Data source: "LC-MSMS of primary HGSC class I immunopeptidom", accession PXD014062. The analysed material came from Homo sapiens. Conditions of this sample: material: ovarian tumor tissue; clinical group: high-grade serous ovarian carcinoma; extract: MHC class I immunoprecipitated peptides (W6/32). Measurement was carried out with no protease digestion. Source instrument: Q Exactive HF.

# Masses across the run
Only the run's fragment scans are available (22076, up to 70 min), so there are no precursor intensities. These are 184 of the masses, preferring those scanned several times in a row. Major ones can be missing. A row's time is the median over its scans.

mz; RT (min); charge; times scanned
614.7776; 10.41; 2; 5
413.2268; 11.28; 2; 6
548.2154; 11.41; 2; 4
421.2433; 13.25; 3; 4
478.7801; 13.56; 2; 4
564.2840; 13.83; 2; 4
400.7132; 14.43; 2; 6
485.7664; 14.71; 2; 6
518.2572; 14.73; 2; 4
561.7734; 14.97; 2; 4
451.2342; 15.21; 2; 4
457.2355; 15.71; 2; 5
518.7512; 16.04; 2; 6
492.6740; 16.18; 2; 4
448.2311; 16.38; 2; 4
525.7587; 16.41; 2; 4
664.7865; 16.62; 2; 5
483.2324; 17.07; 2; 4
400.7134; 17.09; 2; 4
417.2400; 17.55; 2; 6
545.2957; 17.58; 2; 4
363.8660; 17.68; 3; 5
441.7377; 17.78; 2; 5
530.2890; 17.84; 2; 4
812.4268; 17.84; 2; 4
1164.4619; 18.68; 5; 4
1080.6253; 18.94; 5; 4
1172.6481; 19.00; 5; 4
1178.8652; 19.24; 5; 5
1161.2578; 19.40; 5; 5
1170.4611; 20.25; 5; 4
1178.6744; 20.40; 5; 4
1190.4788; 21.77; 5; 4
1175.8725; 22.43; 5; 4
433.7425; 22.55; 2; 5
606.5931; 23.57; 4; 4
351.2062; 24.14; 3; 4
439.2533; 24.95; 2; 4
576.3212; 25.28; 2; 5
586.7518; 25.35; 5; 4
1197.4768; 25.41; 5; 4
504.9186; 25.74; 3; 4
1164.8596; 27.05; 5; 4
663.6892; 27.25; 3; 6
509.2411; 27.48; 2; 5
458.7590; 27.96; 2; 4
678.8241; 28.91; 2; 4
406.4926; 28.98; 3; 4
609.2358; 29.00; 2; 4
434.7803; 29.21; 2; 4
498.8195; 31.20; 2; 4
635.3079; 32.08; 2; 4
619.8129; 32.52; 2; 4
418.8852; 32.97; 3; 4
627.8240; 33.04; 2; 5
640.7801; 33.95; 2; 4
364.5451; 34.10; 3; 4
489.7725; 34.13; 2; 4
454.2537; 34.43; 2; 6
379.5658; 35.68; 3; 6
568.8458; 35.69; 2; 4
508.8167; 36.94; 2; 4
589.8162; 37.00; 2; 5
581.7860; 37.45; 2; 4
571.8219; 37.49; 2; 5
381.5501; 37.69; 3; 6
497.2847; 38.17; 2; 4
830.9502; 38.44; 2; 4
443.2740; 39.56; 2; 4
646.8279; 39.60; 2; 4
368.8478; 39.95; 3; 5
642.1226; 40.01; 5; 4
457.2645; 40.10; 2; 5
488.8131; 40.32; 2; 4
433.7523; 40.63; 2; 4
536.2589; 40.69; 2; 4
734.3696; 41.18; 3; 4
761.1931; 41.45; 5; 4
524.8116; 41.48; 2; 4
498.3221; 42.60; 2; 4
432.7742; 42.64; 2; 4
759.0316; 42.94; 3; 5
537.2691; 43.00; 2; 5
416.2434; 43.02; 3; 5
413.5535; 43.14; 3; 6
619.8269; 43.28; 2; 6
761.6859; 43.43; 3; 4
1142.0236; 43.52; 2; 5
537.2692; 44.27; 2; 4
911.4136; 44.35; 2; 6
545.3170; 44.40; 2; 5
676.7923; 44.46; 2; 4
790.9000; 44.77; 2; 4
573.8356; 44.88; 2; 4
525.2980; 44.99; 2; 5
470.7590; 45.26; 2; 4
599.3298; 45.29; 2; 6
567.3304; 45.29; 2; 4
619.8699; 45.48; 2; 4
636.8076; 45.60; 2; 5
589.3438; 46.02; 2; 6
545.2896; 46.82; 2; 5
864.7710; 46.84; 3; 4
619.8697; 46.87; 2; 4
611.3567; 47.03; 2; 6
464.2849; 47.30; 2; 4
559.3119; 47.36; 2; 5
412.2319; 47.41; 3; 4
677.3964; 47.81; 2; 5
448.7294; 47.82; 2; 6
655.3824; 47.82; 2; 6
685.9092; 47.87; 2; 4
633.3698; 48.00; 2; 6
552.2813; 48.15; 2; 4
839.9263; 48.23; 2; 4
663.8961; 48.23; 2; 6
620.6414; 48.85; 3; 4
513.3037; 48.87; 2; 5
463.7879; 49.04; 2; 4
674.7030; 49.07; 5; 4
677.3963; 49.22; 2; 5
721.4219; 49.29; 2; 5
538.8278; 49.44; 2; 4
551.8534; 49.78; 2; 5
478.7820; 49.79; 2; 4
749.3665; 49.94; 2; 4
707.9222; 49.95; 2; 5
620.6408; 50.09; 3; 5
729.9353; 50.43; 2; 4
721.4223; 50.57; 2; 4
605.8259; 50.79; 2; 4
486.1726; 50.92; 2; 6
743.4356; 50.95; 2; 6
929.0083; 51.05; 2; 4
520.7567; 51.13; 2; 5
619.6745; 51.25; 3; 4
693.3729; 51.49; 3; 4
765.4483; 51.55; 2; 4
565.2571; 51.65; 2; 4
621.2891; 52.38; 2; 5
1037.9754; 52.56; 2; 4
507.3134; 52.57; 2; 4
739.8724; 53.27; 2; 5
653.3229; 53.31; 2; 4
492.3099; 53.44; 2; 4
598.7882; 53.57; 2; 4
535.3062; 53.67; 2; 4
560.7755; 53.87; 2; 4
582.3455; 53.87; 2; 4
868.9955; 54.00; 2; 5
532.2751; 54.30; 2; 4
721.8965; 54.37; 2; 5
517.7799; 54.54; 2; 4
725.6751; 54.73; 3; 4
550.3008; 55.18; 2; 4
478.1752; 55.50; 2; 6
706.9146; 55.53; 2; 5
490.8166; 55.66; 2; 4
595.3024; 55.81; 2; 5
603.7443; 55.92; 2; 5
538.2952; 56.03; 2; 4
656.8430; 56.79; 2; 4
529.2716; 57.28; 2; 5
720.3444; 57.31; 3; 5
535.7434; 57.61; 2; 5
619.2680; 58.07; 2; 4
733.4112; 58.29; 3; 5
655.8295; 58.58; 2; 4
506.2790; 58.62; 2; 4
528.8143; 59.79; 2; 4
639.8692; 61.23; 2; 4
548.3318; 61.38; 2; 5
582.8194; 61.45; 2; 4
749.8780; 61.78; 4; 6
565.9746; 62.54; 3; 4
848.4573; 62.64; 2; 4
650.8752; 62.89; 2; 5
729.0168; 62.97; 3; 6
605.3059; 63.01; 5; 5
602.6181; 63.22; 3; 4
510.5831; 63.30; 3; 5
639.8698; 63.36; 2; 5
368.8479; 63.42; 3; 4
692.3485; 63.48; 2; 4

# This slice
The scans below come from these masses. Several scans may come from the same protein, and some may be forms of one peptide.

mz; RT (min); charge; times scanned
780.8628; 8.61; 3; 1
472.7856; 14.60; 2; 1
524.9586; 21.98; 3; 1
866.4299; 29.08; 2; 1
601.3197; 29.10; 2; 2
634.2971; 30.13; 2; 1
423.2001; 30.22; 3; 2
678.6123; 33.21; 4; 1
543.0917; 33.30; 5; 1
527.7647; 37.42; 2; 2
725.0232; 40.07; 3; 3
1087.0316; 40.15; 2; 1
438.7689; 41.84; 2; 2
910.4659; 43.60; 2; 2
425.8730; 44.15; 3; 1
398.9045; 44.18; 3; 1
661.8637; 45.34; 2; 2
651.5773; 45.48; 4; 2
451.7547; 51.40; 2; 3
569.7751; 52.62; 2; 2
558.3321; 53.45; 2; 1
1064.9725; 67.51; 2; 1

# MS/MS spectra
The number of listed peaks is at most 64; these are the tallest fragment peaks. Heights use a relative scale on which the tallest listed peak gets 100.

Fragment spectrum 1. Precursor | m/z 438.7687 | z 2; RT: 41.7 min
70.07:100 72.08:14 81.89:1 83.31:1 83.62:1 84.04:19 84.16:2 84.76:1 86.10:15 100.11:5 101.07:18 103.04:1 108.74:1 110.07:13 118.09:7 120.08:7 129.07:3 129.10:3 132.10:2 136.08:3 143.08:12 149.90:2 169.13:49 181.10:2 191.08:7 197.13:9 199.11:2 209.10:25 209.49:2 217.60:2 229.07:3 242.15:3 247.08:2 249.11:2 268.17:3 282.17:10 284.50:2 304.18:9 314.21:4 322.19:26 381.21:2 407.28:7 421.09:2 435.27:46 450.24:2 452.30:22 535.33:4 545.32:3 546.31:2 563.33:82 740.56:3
Fragment annotation:
70.07,immonium P
72.08,immonium V
84.04,immonium Q-NH3
86.10,immonium L/I
101.07,immonium Q
110.07,immonium H
118.09,y1
169.13,PV-CO internal
197.13,PV internal
209.10,b2
242.15,LQ internal
282.17,b5++
304.18,b3-H2O
314.21,y3
322.19,b3
407.28,a4
435.27,b4
535.33,a5
545.32,b5-H2O
546.31,b5-NH3
563.33,b5
Ranked matches:
1) HALLQPVV (moderate, 80%)
From: Uroplakin-3b (UPK3B, Q9BT76), if the peptide is right

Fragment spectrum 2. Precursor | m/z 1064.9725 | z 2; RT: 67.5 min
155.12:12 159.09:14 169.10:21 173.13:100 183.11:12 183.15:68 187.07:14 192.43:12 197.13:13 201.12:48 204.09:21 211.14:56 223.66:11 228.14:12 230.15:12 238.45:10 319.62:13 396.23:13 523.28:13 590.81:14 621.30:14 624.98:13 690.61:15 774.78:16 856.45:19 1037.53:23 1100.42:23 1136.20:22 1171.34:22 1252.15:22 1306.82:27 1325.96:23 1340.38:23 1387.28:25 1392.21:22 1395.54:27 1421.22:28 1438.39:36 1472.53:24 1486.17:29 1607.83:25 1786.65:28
Fragment annotation: none made
Ranked matches: unknown

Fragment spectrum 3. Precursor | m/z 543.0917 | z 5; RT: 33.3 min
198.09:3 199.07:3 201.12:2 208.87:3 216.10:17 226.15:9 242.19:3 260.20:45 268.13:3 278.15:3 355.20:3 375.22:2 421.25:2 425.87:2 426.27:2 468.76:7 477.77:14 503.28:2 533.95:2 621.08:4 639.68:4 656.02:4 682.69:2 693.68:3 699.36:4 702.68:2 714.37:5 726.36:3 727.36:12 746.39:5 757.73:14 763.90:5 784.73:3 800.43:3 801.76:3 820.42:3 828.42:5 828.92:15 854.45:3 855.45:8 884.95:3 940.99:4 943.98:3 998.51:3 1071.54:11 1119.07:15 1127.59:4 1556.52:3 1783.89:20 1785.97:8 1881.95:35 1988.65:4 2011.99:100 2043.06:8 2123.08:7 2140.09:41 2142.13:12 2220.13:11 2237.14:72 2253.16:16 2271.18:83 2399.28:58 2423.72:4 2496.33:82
Fragment annotation:
198.09,b2-H2O
199.07,b2-NH3
216.10,b2
226.15,PK internal
242.19,y2-H2O
260.20,y2
355.20,PKE internal
375.22,y3
503.28,y4
699.36,b17+++
757.73,y18+++
800.43,y19+++
854.45,b14-NH3++
1127.59,y18-NH3++
1785.97,y14
2043.06,y16
2142.13,y17
2253.16,y18-H2O
2271.18,y18
2399.28,y19
2496.33,y20
Ranked matches:
1) TNPKEVQEMRNKIREQNLQDIK (strong, 90%)
From: Alpha-adducin (ADD1, P35611)

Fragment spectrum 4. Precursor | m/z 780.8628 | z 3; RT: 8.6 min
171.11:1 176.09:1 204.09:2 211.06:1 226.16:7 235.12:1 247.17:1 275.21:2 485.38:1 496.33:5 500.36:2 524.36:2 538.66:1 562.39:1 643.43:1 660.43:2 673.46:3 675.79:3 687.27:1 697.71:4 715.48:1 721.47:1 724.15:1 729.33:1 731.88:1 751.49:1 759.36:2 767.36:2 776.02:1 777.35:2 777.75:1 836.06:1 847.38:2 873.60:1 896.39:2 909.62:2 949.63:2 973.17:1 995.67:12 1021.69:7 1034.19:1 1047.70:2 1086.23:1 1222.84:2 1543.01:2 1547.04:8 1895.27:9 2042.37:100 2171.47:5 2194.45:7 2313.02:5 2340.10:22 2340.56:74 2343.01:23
Fragment annotation:
171.11,b2
226.16,KP internal
275.21,y2
496.33,PKAAK internal
500.36,y4
524.36,b5
562.39,y10++
673.46,b13++
873.60,y16++
973.17,y18++
995.67,y9
1021.69,y19++
1222.84,y11
1547.04,y14
2042.37,y19
2194.45,b21
2340.56,precursor
Ranked matches:
1) AVKPKAAKPKVVKPKKAAPKKK (very strong, 99%)
From: Histone H1.2 (H1-2, P16403)

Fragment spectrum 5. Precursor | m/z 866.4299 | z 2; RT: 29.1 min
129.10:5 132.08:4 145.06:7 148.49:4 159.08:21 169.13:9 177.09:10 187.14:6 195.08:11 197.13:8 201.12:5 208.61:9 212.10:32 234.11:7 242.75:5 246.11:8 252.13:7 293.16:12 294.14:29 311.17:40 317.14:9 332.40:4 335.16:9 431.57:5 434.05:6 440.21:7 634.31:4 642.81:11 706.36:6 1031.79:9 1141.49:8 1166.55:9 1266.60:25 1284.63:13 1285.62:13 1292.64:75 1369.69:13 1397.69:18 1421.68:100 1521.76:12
Fragment annotation:
145.06,GS internal
159.08,y2-H2O
169.13,PV-CO internal
177.09,y2
195.08,b2-NH3
197.13,PV internal
201.12,VT internal
212.10,b2
234.11,y3
246.11,GST internal
293.16,b3-H2O
294.14,b3-NH3
311.17,b3
317.14,y4-H2O
335.16,y4
440.21,b4
642.81,b12++
1166.55,b11-NH3
1266.60,b12-H2O
1292.64,y13
1397.69,b13
1421.68,y14
Ranked matches:
1) NPVEGSTDRQVTITGSA (strong, 90%)
From: Poly(rC)-binding protein 2 (PCBP2, Q15366)

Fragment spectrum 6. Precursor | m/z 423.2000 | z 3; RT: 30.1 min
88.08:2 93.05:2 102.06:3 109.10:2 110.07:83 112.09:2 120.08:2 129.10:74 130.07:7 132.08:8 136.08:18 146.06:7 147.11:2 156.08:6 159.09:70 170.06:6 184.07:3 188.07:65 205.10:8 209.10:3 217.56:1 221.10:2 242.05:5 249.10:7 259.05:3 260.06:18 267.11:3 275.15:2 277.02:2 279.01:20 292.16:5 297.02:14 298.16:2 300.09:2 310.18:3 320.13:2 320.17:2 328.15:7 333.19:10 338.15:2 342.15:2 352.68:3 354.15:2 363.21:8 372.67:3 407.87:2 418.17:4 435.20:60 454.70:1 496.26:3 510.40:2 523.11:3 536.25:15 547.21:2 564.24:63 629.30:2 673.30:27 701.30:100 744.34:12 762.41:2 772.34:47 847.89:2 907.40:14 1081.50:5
Fragment annotation:
102.06,immonium E
110.07,immonium H
112.09,immonium R-NH3
136.08,immonium Y
159.09,immonium W
205.10,y1
209.10,HA internal
249.10,EH-H2O internal
267.11,EH internal
292.16,YK internal
320.13,EHA-H2O internal
320.17,b2
333.19,y2
338.15,EHA internal
342.15,b5-H2O++
352.68,y5++
418.17,b3-NH3
435.20,b3
496.26,y3
536.25,a4
547.21,b4-NH3
564.24,b4
673.30,a5
701.30,b5
744.34,a6
772.34,b6
Ranked matches:
1) RYDEHAYKW (very strong, 99%)
From: Gamma-butyrobetaine dioxygenase (BBOX1, O75936)

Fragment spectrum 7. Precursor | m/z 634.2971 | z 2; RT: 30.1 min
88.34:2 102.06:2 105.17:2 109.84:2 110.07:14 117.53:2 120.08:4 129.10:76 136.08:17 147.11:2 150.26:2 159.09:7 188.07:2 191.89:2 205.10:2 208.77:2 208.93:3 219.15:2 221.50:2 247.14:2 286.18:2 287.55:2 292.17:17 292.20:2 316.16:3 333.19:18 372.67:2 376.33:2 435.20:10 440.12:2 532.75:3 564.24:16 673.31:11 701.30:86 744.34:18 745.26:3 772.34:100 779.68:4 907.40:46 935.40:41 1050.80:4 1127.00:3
The same neutral mass as scan 6, in a different charge state and at about the same time. Shared peaks include scan 6's b3, b4, b5, b6, y1 and y2.
Fragment annotation:
102.06,immonium E
110.07,immonium H
136.08,immonium Y
159.09,immonium W
205.10,y1
292.17,YK internal
316.16,y2-NH3
333.19,y2
435.20,b3
564.24,b4
673.31,a5
701.30,b5
744.34,a6
772.34,b6
907.40,a7
935.40,b7
Ranked matches:
1) RYDEHAYKW (very strong, 99%)
From: Gamma-butyrobetaine dioxygenase (BBOX1, O75936)

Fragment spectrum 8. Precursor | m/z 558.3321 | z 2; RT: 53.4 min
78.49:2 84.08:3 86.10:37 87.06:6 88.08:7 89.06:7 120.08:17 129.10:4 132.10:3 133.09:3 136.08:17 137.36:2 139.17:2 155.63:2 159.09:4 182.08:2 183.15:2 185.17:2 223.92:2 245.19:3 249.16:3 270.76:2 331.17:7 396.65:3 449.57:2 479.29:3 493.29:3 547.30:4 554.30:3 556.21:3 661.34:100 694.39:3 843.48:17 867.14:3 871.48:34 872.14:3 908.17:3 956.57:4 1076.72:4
Fragment annotation:
86.10,immonium L/I
87.06,immonium N
132.10,y1
136.08,immonium Y
245.19,y2
331.17,b5++
547.30,b4
661.34,b5
843.48,a7
871.48,b7
Ranked matches:
1) RYINNPLLI (moderate, 80%)
From: Tubulin polyglutamylase TTLL5 (TTLL5, Q6EMB2), if the peptide is right

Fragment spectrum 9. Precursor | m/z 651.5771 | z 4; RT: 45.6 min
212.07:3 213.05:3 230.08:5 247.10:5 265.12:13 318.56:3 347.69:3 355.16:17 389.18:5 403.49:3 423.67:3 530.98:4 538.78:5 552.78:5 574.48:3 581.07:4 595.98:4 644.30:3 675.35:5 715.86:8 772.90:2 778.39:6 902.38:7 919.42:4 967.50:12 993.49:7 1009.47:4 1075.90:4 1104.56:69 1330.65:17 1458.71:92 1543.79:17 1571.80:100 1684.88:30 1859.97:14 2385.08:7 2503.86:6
Fragment annotation:
230.08,y2-NH3
247.10,y2
265.12,TY internal
355.16,PEQ internal
389.18,y4
552.78,b9++
595.98,b15+++
902.38,y9-NH3
919.42,y9
967.50,b8
1104.56,b9
1330.65,b11
1458.71,b12
1543.79,a13
1571.80,b13
1684.88,b14
Ranked matches:
1) TGTYRQLFHPEQLITGKEDAANN (strong, 90%)
From: Tubulin alpha-1B chain (TUBA1B, P68363) (or a close relative)

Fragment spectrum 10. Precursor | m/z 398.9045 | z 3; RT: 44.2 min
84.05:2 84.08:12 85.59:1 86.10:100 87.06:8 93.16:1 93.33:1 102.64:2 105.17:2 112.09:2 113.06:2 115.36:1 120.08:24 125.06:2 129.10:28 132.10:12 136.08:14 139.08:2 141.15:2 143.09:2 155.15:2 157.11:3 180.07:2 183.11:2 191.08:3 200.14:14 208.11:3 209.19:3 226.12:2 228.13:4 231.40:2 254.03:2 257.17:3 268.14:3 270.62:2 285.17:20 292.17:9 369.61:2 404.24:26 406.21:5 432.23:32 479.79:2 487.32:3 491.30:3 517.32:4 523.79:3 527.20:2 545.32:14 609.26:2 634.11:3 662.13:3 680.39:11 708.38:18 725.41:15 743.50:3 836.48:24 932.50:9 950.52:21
Fragment annotation:
84.05,immonium Q-NH3
84.08,immonium K-NH3
86.10,immonium L/I
87.06,immonium N
112.09,immonium R-NH3
120.08,immonium F
132.10,y1
136.08,immonium Y
200.14,NI-CO internal
208.11,b3-NH3++
228.13,NI internal
257.17,a2
268.14,b2-NH3
285.17,b2
292.17,YK internal
404.24,a3
406.21,YKN internal
432.23,b3
487.32,y4
517.32,a4
523.79,b8-NH3++
545.32,b4
680.39,a5
708.38,b5
836.48,b6
932.50,b7-H2O
950.52,b7
Ranked matches:
1) RQFIYKNII (very strong, 99%)
From: Engulfment and cell motility protein 3 (ELMO3, Q96BJ8)

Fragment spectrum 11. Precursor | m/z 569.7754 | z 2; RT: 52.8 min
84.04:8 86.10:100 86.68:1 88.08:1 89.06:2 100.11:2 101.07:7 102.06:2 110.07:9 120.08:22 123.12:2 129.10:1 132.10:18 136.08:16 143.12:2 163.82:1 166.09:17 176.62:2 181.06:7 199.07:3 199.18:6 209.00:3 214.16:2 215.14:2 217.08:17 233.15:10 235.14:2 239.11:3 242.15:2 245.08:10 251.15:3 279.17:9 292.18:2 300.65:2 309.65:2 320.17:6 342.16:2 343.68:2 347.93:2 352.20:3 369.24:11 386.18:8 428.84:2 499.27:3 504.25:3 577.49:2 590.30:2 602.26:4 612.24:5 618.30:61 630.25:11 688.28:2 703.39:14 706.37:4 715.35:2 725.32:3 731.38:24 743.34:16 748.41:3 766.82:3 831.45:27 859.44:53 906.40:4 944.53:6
Fragment annotation:
84.04,immonium E-H2O
86.10,immonium L/I
102.06,immonium E
110.07,immonium H
120.08,immonium F
132.10,y1
136.08,immonium Y
215.14,y2-H2O
217.08,a2
233.15,y2
239.11,TH internal
245.08,b2
251.15,HL internal
352.20,THL internal
386.18,FTH internal
499.27,FTHL internal
602.26,a5
612.24,b5-H2O
630.25,b5
725.32,b6-H2O
743.34,b6
906.40,b7
Ranked matches:
1) DEFTHLYTL (strong, 85%)
From: Calreticulin (CALR, P27797)

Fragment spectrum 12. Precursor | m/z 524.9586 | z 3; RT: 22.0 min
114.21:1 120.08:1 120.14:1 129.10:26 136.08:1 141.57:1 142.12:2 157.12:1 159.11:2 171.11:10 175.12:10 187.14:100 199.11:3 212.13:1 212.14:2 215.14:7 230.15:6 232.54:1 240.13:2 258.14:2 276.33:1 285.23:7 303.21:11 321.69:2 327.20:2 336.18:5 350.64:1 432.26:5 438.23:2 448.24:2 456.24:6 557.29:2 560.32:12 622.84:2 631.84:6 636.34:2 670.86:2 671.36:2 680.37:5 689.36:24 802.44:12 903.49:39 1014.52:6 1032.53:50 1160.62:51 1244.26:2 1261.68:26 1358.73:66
Fragment annotation:
171.11,PT-CO internal
175.12,y1
187.14,a2
199.11,PT internal
212.14,TK-H2O internal
215.14,b2
230.15,TK internal
240.13,KE-H2O internal
258.14,KE internal
303.21,y2
327.20,PTK internal
336.18,y5-H2O++
432.26,y3
456.24,PTKE internal
557.29,PTKET internal
560.32,y4
670.86,y11-H2O++
689.36,y5
802.44,y6
903.49,y7
1014.52,y8-H2O
1032.53,y8
1160.62,y9
1261.68,y10
1358.73,y11
Ranked matches:
1) TLPTKETIEQEKR (very strong, 99%)
From: Thymosin beta-10 (TMSB10, P63313)

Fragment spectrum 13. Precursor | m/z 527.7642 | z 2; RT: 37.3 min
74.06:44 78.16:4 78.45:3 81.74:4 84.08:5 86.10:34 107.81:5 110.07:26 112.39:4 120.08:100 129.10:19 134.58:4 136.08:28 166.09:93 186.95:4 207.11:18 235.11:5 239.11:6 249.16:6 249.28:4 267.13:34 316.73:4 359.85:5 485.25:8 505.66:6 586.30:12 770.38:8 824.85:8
Fragment annotation:
74.06,immonium T
86.10,immonium L/I
110.07,immonium H
120.08,immonium F
136.08,immonium Y
166.09,y1
207.11,a2
235.11,b2
239.11,HT internal
267.13,y2
485.25,b4
586.30,b5
770.38,b7-H2O
Ranked matches:
1) AYLHTTTTF (strong, 90%)
From: ATP-binding cassette sub-family C member 3 (ABCC3, O15438)

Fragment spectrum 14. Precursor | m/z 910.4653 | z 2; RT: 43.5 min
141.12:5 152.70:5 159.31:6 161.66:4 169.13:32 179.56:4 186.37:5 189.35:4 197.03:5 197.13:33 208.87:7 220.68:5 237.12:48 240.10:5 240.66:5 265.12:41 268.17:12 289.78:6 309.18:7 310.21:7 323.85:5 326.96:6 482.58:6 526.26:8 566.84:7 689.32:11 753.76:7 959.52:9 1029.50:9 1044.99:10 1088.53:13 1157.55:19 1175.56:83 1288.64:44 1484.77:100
Fragment annotation:
169.13,PV-CO internal
197.13,PV internal
237.12,a2
265.12,b2
268.17,APV internal
310.21,PVI internal
526.26,y4
689.32,y5
1088.53,y9
1157.55,y10-H2O
1175.56,y10
1288.64,y11
1484.77,y13
Ranked matches:
1) TYAPVISAEKAYHEQL (strong, 90%)
From: Tubulin alpha-1B chain (TUBA1B, P68363) (or a close relative)

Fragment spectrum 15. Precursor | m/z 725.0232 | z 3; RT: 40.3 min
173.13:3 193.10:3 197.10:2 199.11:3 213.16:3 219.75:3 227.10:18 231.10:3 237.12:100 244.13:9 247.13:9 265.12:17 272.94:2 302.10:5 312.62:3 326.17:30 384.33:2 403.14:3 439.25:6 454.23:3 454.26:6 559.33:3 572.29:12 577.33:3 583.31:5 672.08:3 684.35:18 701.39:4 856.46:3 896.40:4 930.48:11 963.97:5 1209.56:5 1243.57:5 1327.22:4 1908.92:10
Fragment annotation:
199.11,PE-CO internal
213.16,VI internal
227.10,PE internal
231.10,TE internal
237.12,a2
247.13,y2
265.12,b2
302.10,DDA internal
326.17,PEV internal
403.14,DDAT internal
439.25,PEVI internal
454.26,KPEV internal
572.29,y5
896.40,b8
930.48,y8
963.97,b17++
1243.57,b11
Ranked matches:
1) TYDDATKTFTVTEKPEVID (strong, 90%)
From: Immunoglobulin G-binding protein G (spg, P06654, Streptococcus sp.), a common contaminant

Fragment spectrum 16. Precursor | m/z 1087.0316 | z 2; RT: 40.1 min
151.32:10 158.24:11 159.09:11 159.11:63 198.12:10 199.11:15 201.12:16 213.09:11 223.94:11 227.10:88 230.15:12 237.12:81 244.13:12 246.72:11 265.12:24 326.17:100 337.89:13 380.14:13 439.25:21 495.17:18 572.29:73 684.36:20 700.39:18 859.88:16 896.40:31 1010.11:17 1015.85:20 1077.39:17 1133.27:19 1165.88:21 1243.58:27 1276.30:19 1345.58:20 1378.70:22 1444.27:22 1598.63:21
The same neutral mass as scan 15, in a different charge state and at about the same time. Shared peaks include that scan's b2, b8, b11 and y5.
Fragment annotation:
237.12,a2
265.12,b2
326.17,PEV internal
380.14,b3
439.25,PEVI internal
495.17,b4
572.29,y5
700.39,y6
896.40,b8
1243.58,b11
1378.70,y12
Ranked matches:
1) TYDDATKTFTVTEKPEVID (strong, 90%)
From: Immunoglobulin G-binding protein G (spg, P06654, Streptococcus sp.), a common contaminant

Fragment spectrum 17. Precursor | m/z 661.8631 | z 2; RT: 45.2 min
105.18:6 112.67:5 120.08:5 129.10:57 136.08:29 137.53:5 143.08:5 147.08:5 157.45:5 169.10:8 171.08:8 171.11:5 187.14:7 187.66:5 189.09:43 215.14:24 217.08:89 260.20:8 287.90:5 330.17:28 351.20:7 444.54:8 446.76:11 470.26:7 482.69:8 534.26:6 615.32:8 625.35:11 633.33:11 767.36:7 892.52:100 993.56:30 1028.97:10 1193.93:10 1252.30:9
Fragment annotation:
136.08,immonium Y
169.10,PA internal
171.11,AV internal
187.14,LT-CO internal
189.09,a2
215.14,LT internal
217.08,b2
260.20,y2
330.17,b3
446.76,y8++
470.26,PAVTT internal
625.35,y5
633.33,PAVTTY internal
892.52,y8
993.56,y9
Ranked matches:
1) SELTPAVTTYKL (strong, 90%)
From: Immunoglobulin G-binding protein G (spg, P06654, Streptococcus sp.), a common contaminant

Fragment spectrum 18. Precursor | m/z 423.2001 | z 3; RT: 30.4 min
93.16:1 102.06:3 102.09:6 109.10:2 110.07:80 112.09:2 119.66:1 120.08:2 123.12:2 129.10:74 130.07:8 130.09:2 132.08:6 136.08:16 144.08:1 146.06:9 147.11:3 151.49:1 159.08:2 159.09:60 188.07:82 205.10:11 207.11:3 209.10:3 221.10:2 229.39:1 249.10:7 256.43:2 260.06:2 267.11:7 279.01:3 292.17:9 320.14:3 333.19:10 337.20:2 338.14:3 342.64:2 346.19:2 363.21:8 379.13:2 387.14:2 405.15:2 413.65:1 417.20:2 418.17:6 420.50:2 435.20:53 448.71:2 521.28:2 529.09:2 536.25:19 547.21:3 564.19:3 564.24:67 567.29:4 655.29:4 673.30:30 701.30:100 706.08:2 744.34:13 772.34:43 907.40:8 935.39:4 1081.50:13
The same precursor as scan 6 and at about the same time. The peaks in common include that scan's b3, b4, b5, b6, y1 and y2.
Fragment annotation:
102.06,immonium E
110.07,immonium H
112.09,immonium R-NH3
136.08,immonium Y
159.09,immonium W
205.10,y1
209.10,HA internal
249.10,EH-H2O internal
267.11,EH internal
292.17,YK internal
320.14,EHA-H2O internal
333.19,y2
338.14,EHA internal
342.64,b5-NH3++
417.20,y6++
418.17,b3-NH3
435.20,b3
536.25,a4
547.21,b4-NH3
564.24,b4
567.29,y4
673.30,a5
701.30,b5
744.34,a6
772.34,b6
907.40,a7
935.39,b7
Ranked matches:
1) RYDEHAYKW (very strong, 99%)
From: Gamma-butyrobetaine dioxygenase (BBOX1, O75936)

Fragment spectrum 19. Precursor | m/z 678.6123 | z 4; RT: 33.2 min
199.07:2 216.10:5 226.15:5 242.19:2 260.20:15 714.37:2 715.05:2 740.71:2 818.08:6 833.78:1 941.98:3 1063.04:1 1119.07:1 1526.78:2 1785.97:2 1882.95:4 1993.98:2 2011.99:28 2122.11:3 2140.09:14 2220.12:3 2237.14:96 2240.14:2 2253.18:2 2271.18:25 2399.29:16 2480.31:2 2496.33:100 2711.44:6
Same neutral mass as scan 3, in a different charge state and at about the same time. Shared peaks include scan 3's b2, y2, y14, y18, y19 and y20.
Fragment annotation:
199.07,b2-NH3
216.10,b2
226.15,PK internal
242.19,y2-H2O
260.20,y2
818.08,b20+++
1785.97,y14
2253.18,y18-H2O
2271.18,y18
2399.29,y19
2496.33,y20
2711.44,precursor
Ranked matches:
1) TNPKEVQEMRNKIREQNLQDIK (weak, 60%)
From: Alpha-adducin (ADD1, P35611), if the peptide is right

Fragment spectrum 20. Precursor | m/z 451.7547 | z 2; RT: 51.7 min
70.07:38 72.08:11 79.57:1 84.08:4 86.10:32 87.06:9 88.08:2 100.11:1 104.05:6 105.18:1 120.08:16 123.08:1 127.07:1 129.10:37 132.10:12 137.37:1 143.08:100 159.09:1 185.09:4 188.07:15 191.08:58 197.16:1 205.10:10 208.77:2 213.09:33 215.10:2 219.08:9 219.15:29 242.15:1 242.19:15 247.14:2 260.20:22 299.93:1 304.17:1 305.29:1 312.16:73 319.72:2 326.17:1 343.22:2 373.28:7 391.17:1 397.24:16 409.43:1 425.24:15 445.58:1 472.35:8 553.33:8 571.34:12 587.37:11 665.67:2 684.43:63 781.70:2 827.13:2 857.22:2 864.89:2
Fragment annotation:
70.07,immonium P
72.08,immonium V
84.08,immonium K-NH3
86.10,immonium L/I
104.05,immonium M
132.10,y1
191.08,a2
219.08,b2
242.19,y2-H2O
260.20,y2
312.16,PDV internal
373.28,y3
425.24,PDVL internal
472.35,y4
553.33,PDVLK internal
587.37,y5
684.43,y6
Ranked matches:
1) SMPDVLKI (very strong, 99%)
From: Protein TASOR (TASOR, Q9UK61)

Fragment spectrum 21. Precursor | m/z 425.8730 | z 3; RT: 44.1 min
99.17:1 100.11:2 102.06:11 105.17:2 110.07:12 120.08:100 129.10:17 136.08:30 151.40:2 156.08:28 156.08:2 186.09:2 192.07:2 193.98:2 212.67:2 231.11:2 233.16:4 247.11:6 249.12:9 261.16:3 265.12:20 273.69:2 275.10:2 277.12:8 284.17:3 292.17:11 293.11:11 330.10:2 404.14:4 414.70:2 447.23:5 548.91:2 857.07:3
Fragment annotation: none made
Ranked matches: no peptide assigned

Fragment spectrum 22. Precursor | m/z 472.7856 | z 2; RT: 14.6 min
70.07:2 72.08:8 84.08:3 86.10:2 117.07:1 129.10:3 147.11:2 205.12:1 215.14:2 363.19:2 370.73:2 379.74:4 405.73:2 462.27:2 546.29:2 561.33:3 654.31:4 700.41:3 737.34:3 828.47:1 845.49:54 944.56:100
Fragment annotation:
72.08,immonium V
205.12,y2
370.73,b6++
405.73,b7-NH3++
462.27,y4
561.33,y5
700.41,y6-NH3
828.47,y7-NH3
845.49,y7
944.56,precursor
Ranked matches:
1) VQRVTRSV (very strong, 99%)
From: Proliferation marker protein Ki-67 (MKI67, P46013)

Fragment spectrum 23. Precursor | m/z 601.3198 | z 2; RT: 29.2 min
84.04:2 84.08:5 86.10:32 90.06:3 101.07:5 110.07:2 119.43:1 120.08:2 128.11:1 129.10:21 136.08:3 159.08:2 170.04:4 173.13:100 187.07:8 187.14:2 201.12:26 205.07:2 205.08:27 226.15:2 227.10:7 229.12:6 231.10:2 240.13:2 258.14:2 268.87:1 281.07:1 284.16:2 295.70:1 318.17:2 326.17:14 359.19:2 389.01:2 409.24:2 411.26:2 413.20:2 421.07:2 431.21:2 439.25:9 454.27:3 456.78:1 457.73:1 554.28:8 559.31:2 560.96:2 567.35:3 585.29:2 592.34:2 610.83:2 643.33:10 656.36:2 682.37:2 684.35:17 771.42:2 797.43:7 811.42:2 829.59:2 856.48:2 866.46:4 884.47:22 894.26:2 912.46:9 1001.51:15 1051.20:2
Fragment annotation:
84.04,immonium E-H2O
84.08,immonium K-NH3
86.10,immonium L/I
90.06,y1
173.13,a2
187.07,y2-H2O
201.12,b2
205.08,y2
226.15,KP internal
227.10,PE internal
229.12,EV internal
231.10,TE internal
240.13,EK-H2O internal
258.14,EK internal
284.16,b3-H2O
318.17,y3
326.17,PEV internal
359.19,TEK internal
413.20,b4-H2O
431.21,b4
439.25,PEVI internal
454.27,KPEV internal
554.28,PEVID internal
559.31,b5
643.33,y6
656.36,b6
771.42,y7
856.48,a8
866.46,b8-H2O
884.47,b8
1001.51,y9
Ranked matches:
1) TVTEKPEVIDA (very strong, 99%)
From: Immunoglobulin G-binding protein G (spg, P06654, Streptococcus sp.), a common contaminant

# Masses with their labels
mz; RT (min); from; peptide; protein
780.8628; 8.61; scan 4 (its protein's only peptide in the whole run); AVKPKAAKPKVVKPKKAAPKKK; H1-2 (rests on one peptide)
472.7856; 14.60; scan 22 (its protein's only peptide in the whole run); VQRVTRSV; MKI67 (rests on one peptide)
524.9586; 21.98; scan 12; TLPTKETIEQEKR; TMSB10
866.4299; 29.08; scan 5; NPVEGSTDRQVTITGSA; PCBP2
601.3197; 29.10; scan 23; TVTEKPEVIDA; spg of Streptococcus sp., a contaminant
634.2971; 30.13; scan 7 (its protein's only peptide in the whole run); RYDEHAYKW; BBOX1 (rests on one peptide)
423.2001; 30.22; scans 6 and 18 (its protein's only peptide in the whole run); RYDEHAYKW; BBOX1 (rests on one peptide)
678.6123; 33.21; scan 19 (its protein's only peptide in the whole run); TNPKEVQEMRNKIREQNLQDIK (uncertain); ADD1, if the peptide is right (rests on one peptide)
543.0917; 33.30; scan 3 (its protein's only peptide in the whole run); TNPKEVQEMRNKIREQNLQDIK; ADD1 (rests on one peptide)
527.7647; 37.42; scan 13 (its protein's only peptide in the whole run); AYLHTTTTF; ABCC3 (rests on one peptide)
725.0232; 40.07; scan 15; TYDDATKTFTVTEKPEVID; spg of Streptococcus sp., a contaminant
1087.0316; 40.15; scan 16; TYDDATKTFTVTEKPEVID; spg of Streptococcus sp., a contaminant
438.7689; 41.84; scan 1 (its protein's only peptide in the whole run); HALLQPVV (uncertain); UPK3B, if the peptide is right (rests on one peptide)
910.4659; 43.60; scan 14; TYAPVISAEKAYHEQL; TUBA1B (or a close relative)
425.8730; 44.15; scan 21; unknown; -
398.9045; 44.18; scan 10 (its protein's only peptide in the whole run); RQFIYKNII; ELMO3 (rests on one peptide)
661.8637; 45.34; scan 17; SELTPAVTTYKL; spg of Streptococcus sp., a contaminant
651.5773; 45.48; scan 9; TGTYRQLFHPEQLITGKEDAANN; TUBA1B (or a close relative)
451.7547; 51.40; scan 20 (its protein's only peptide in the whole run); SMPDVLKI; TASOR (rests on one peptide)
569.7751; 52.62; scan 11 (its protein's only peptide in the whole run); DEFTHLYTL; CALR (rests on one peptide)
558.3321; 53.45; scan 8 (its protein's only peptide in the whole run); RYINNPLLI (uncertain); TTLL5, if the peptide is right (rests on one peptide)
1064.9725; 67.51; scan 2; unknown; -

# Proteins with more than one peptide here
- Scans 9 and 14: 2 peptides of Tubulin alpha-1B chain (TUBA1B, P68363). These scans cover residues 80-102 and 271-286 of its 451 residues. Each could also come from a close relative.
- Scans 15, 16, 17 and 23: 3 peptides of Immunoglobulin G-binding protein G (spg, P06654, Streptococcus sp.), a common contaminant. These scans cover residues 270-301 of its 448 residues.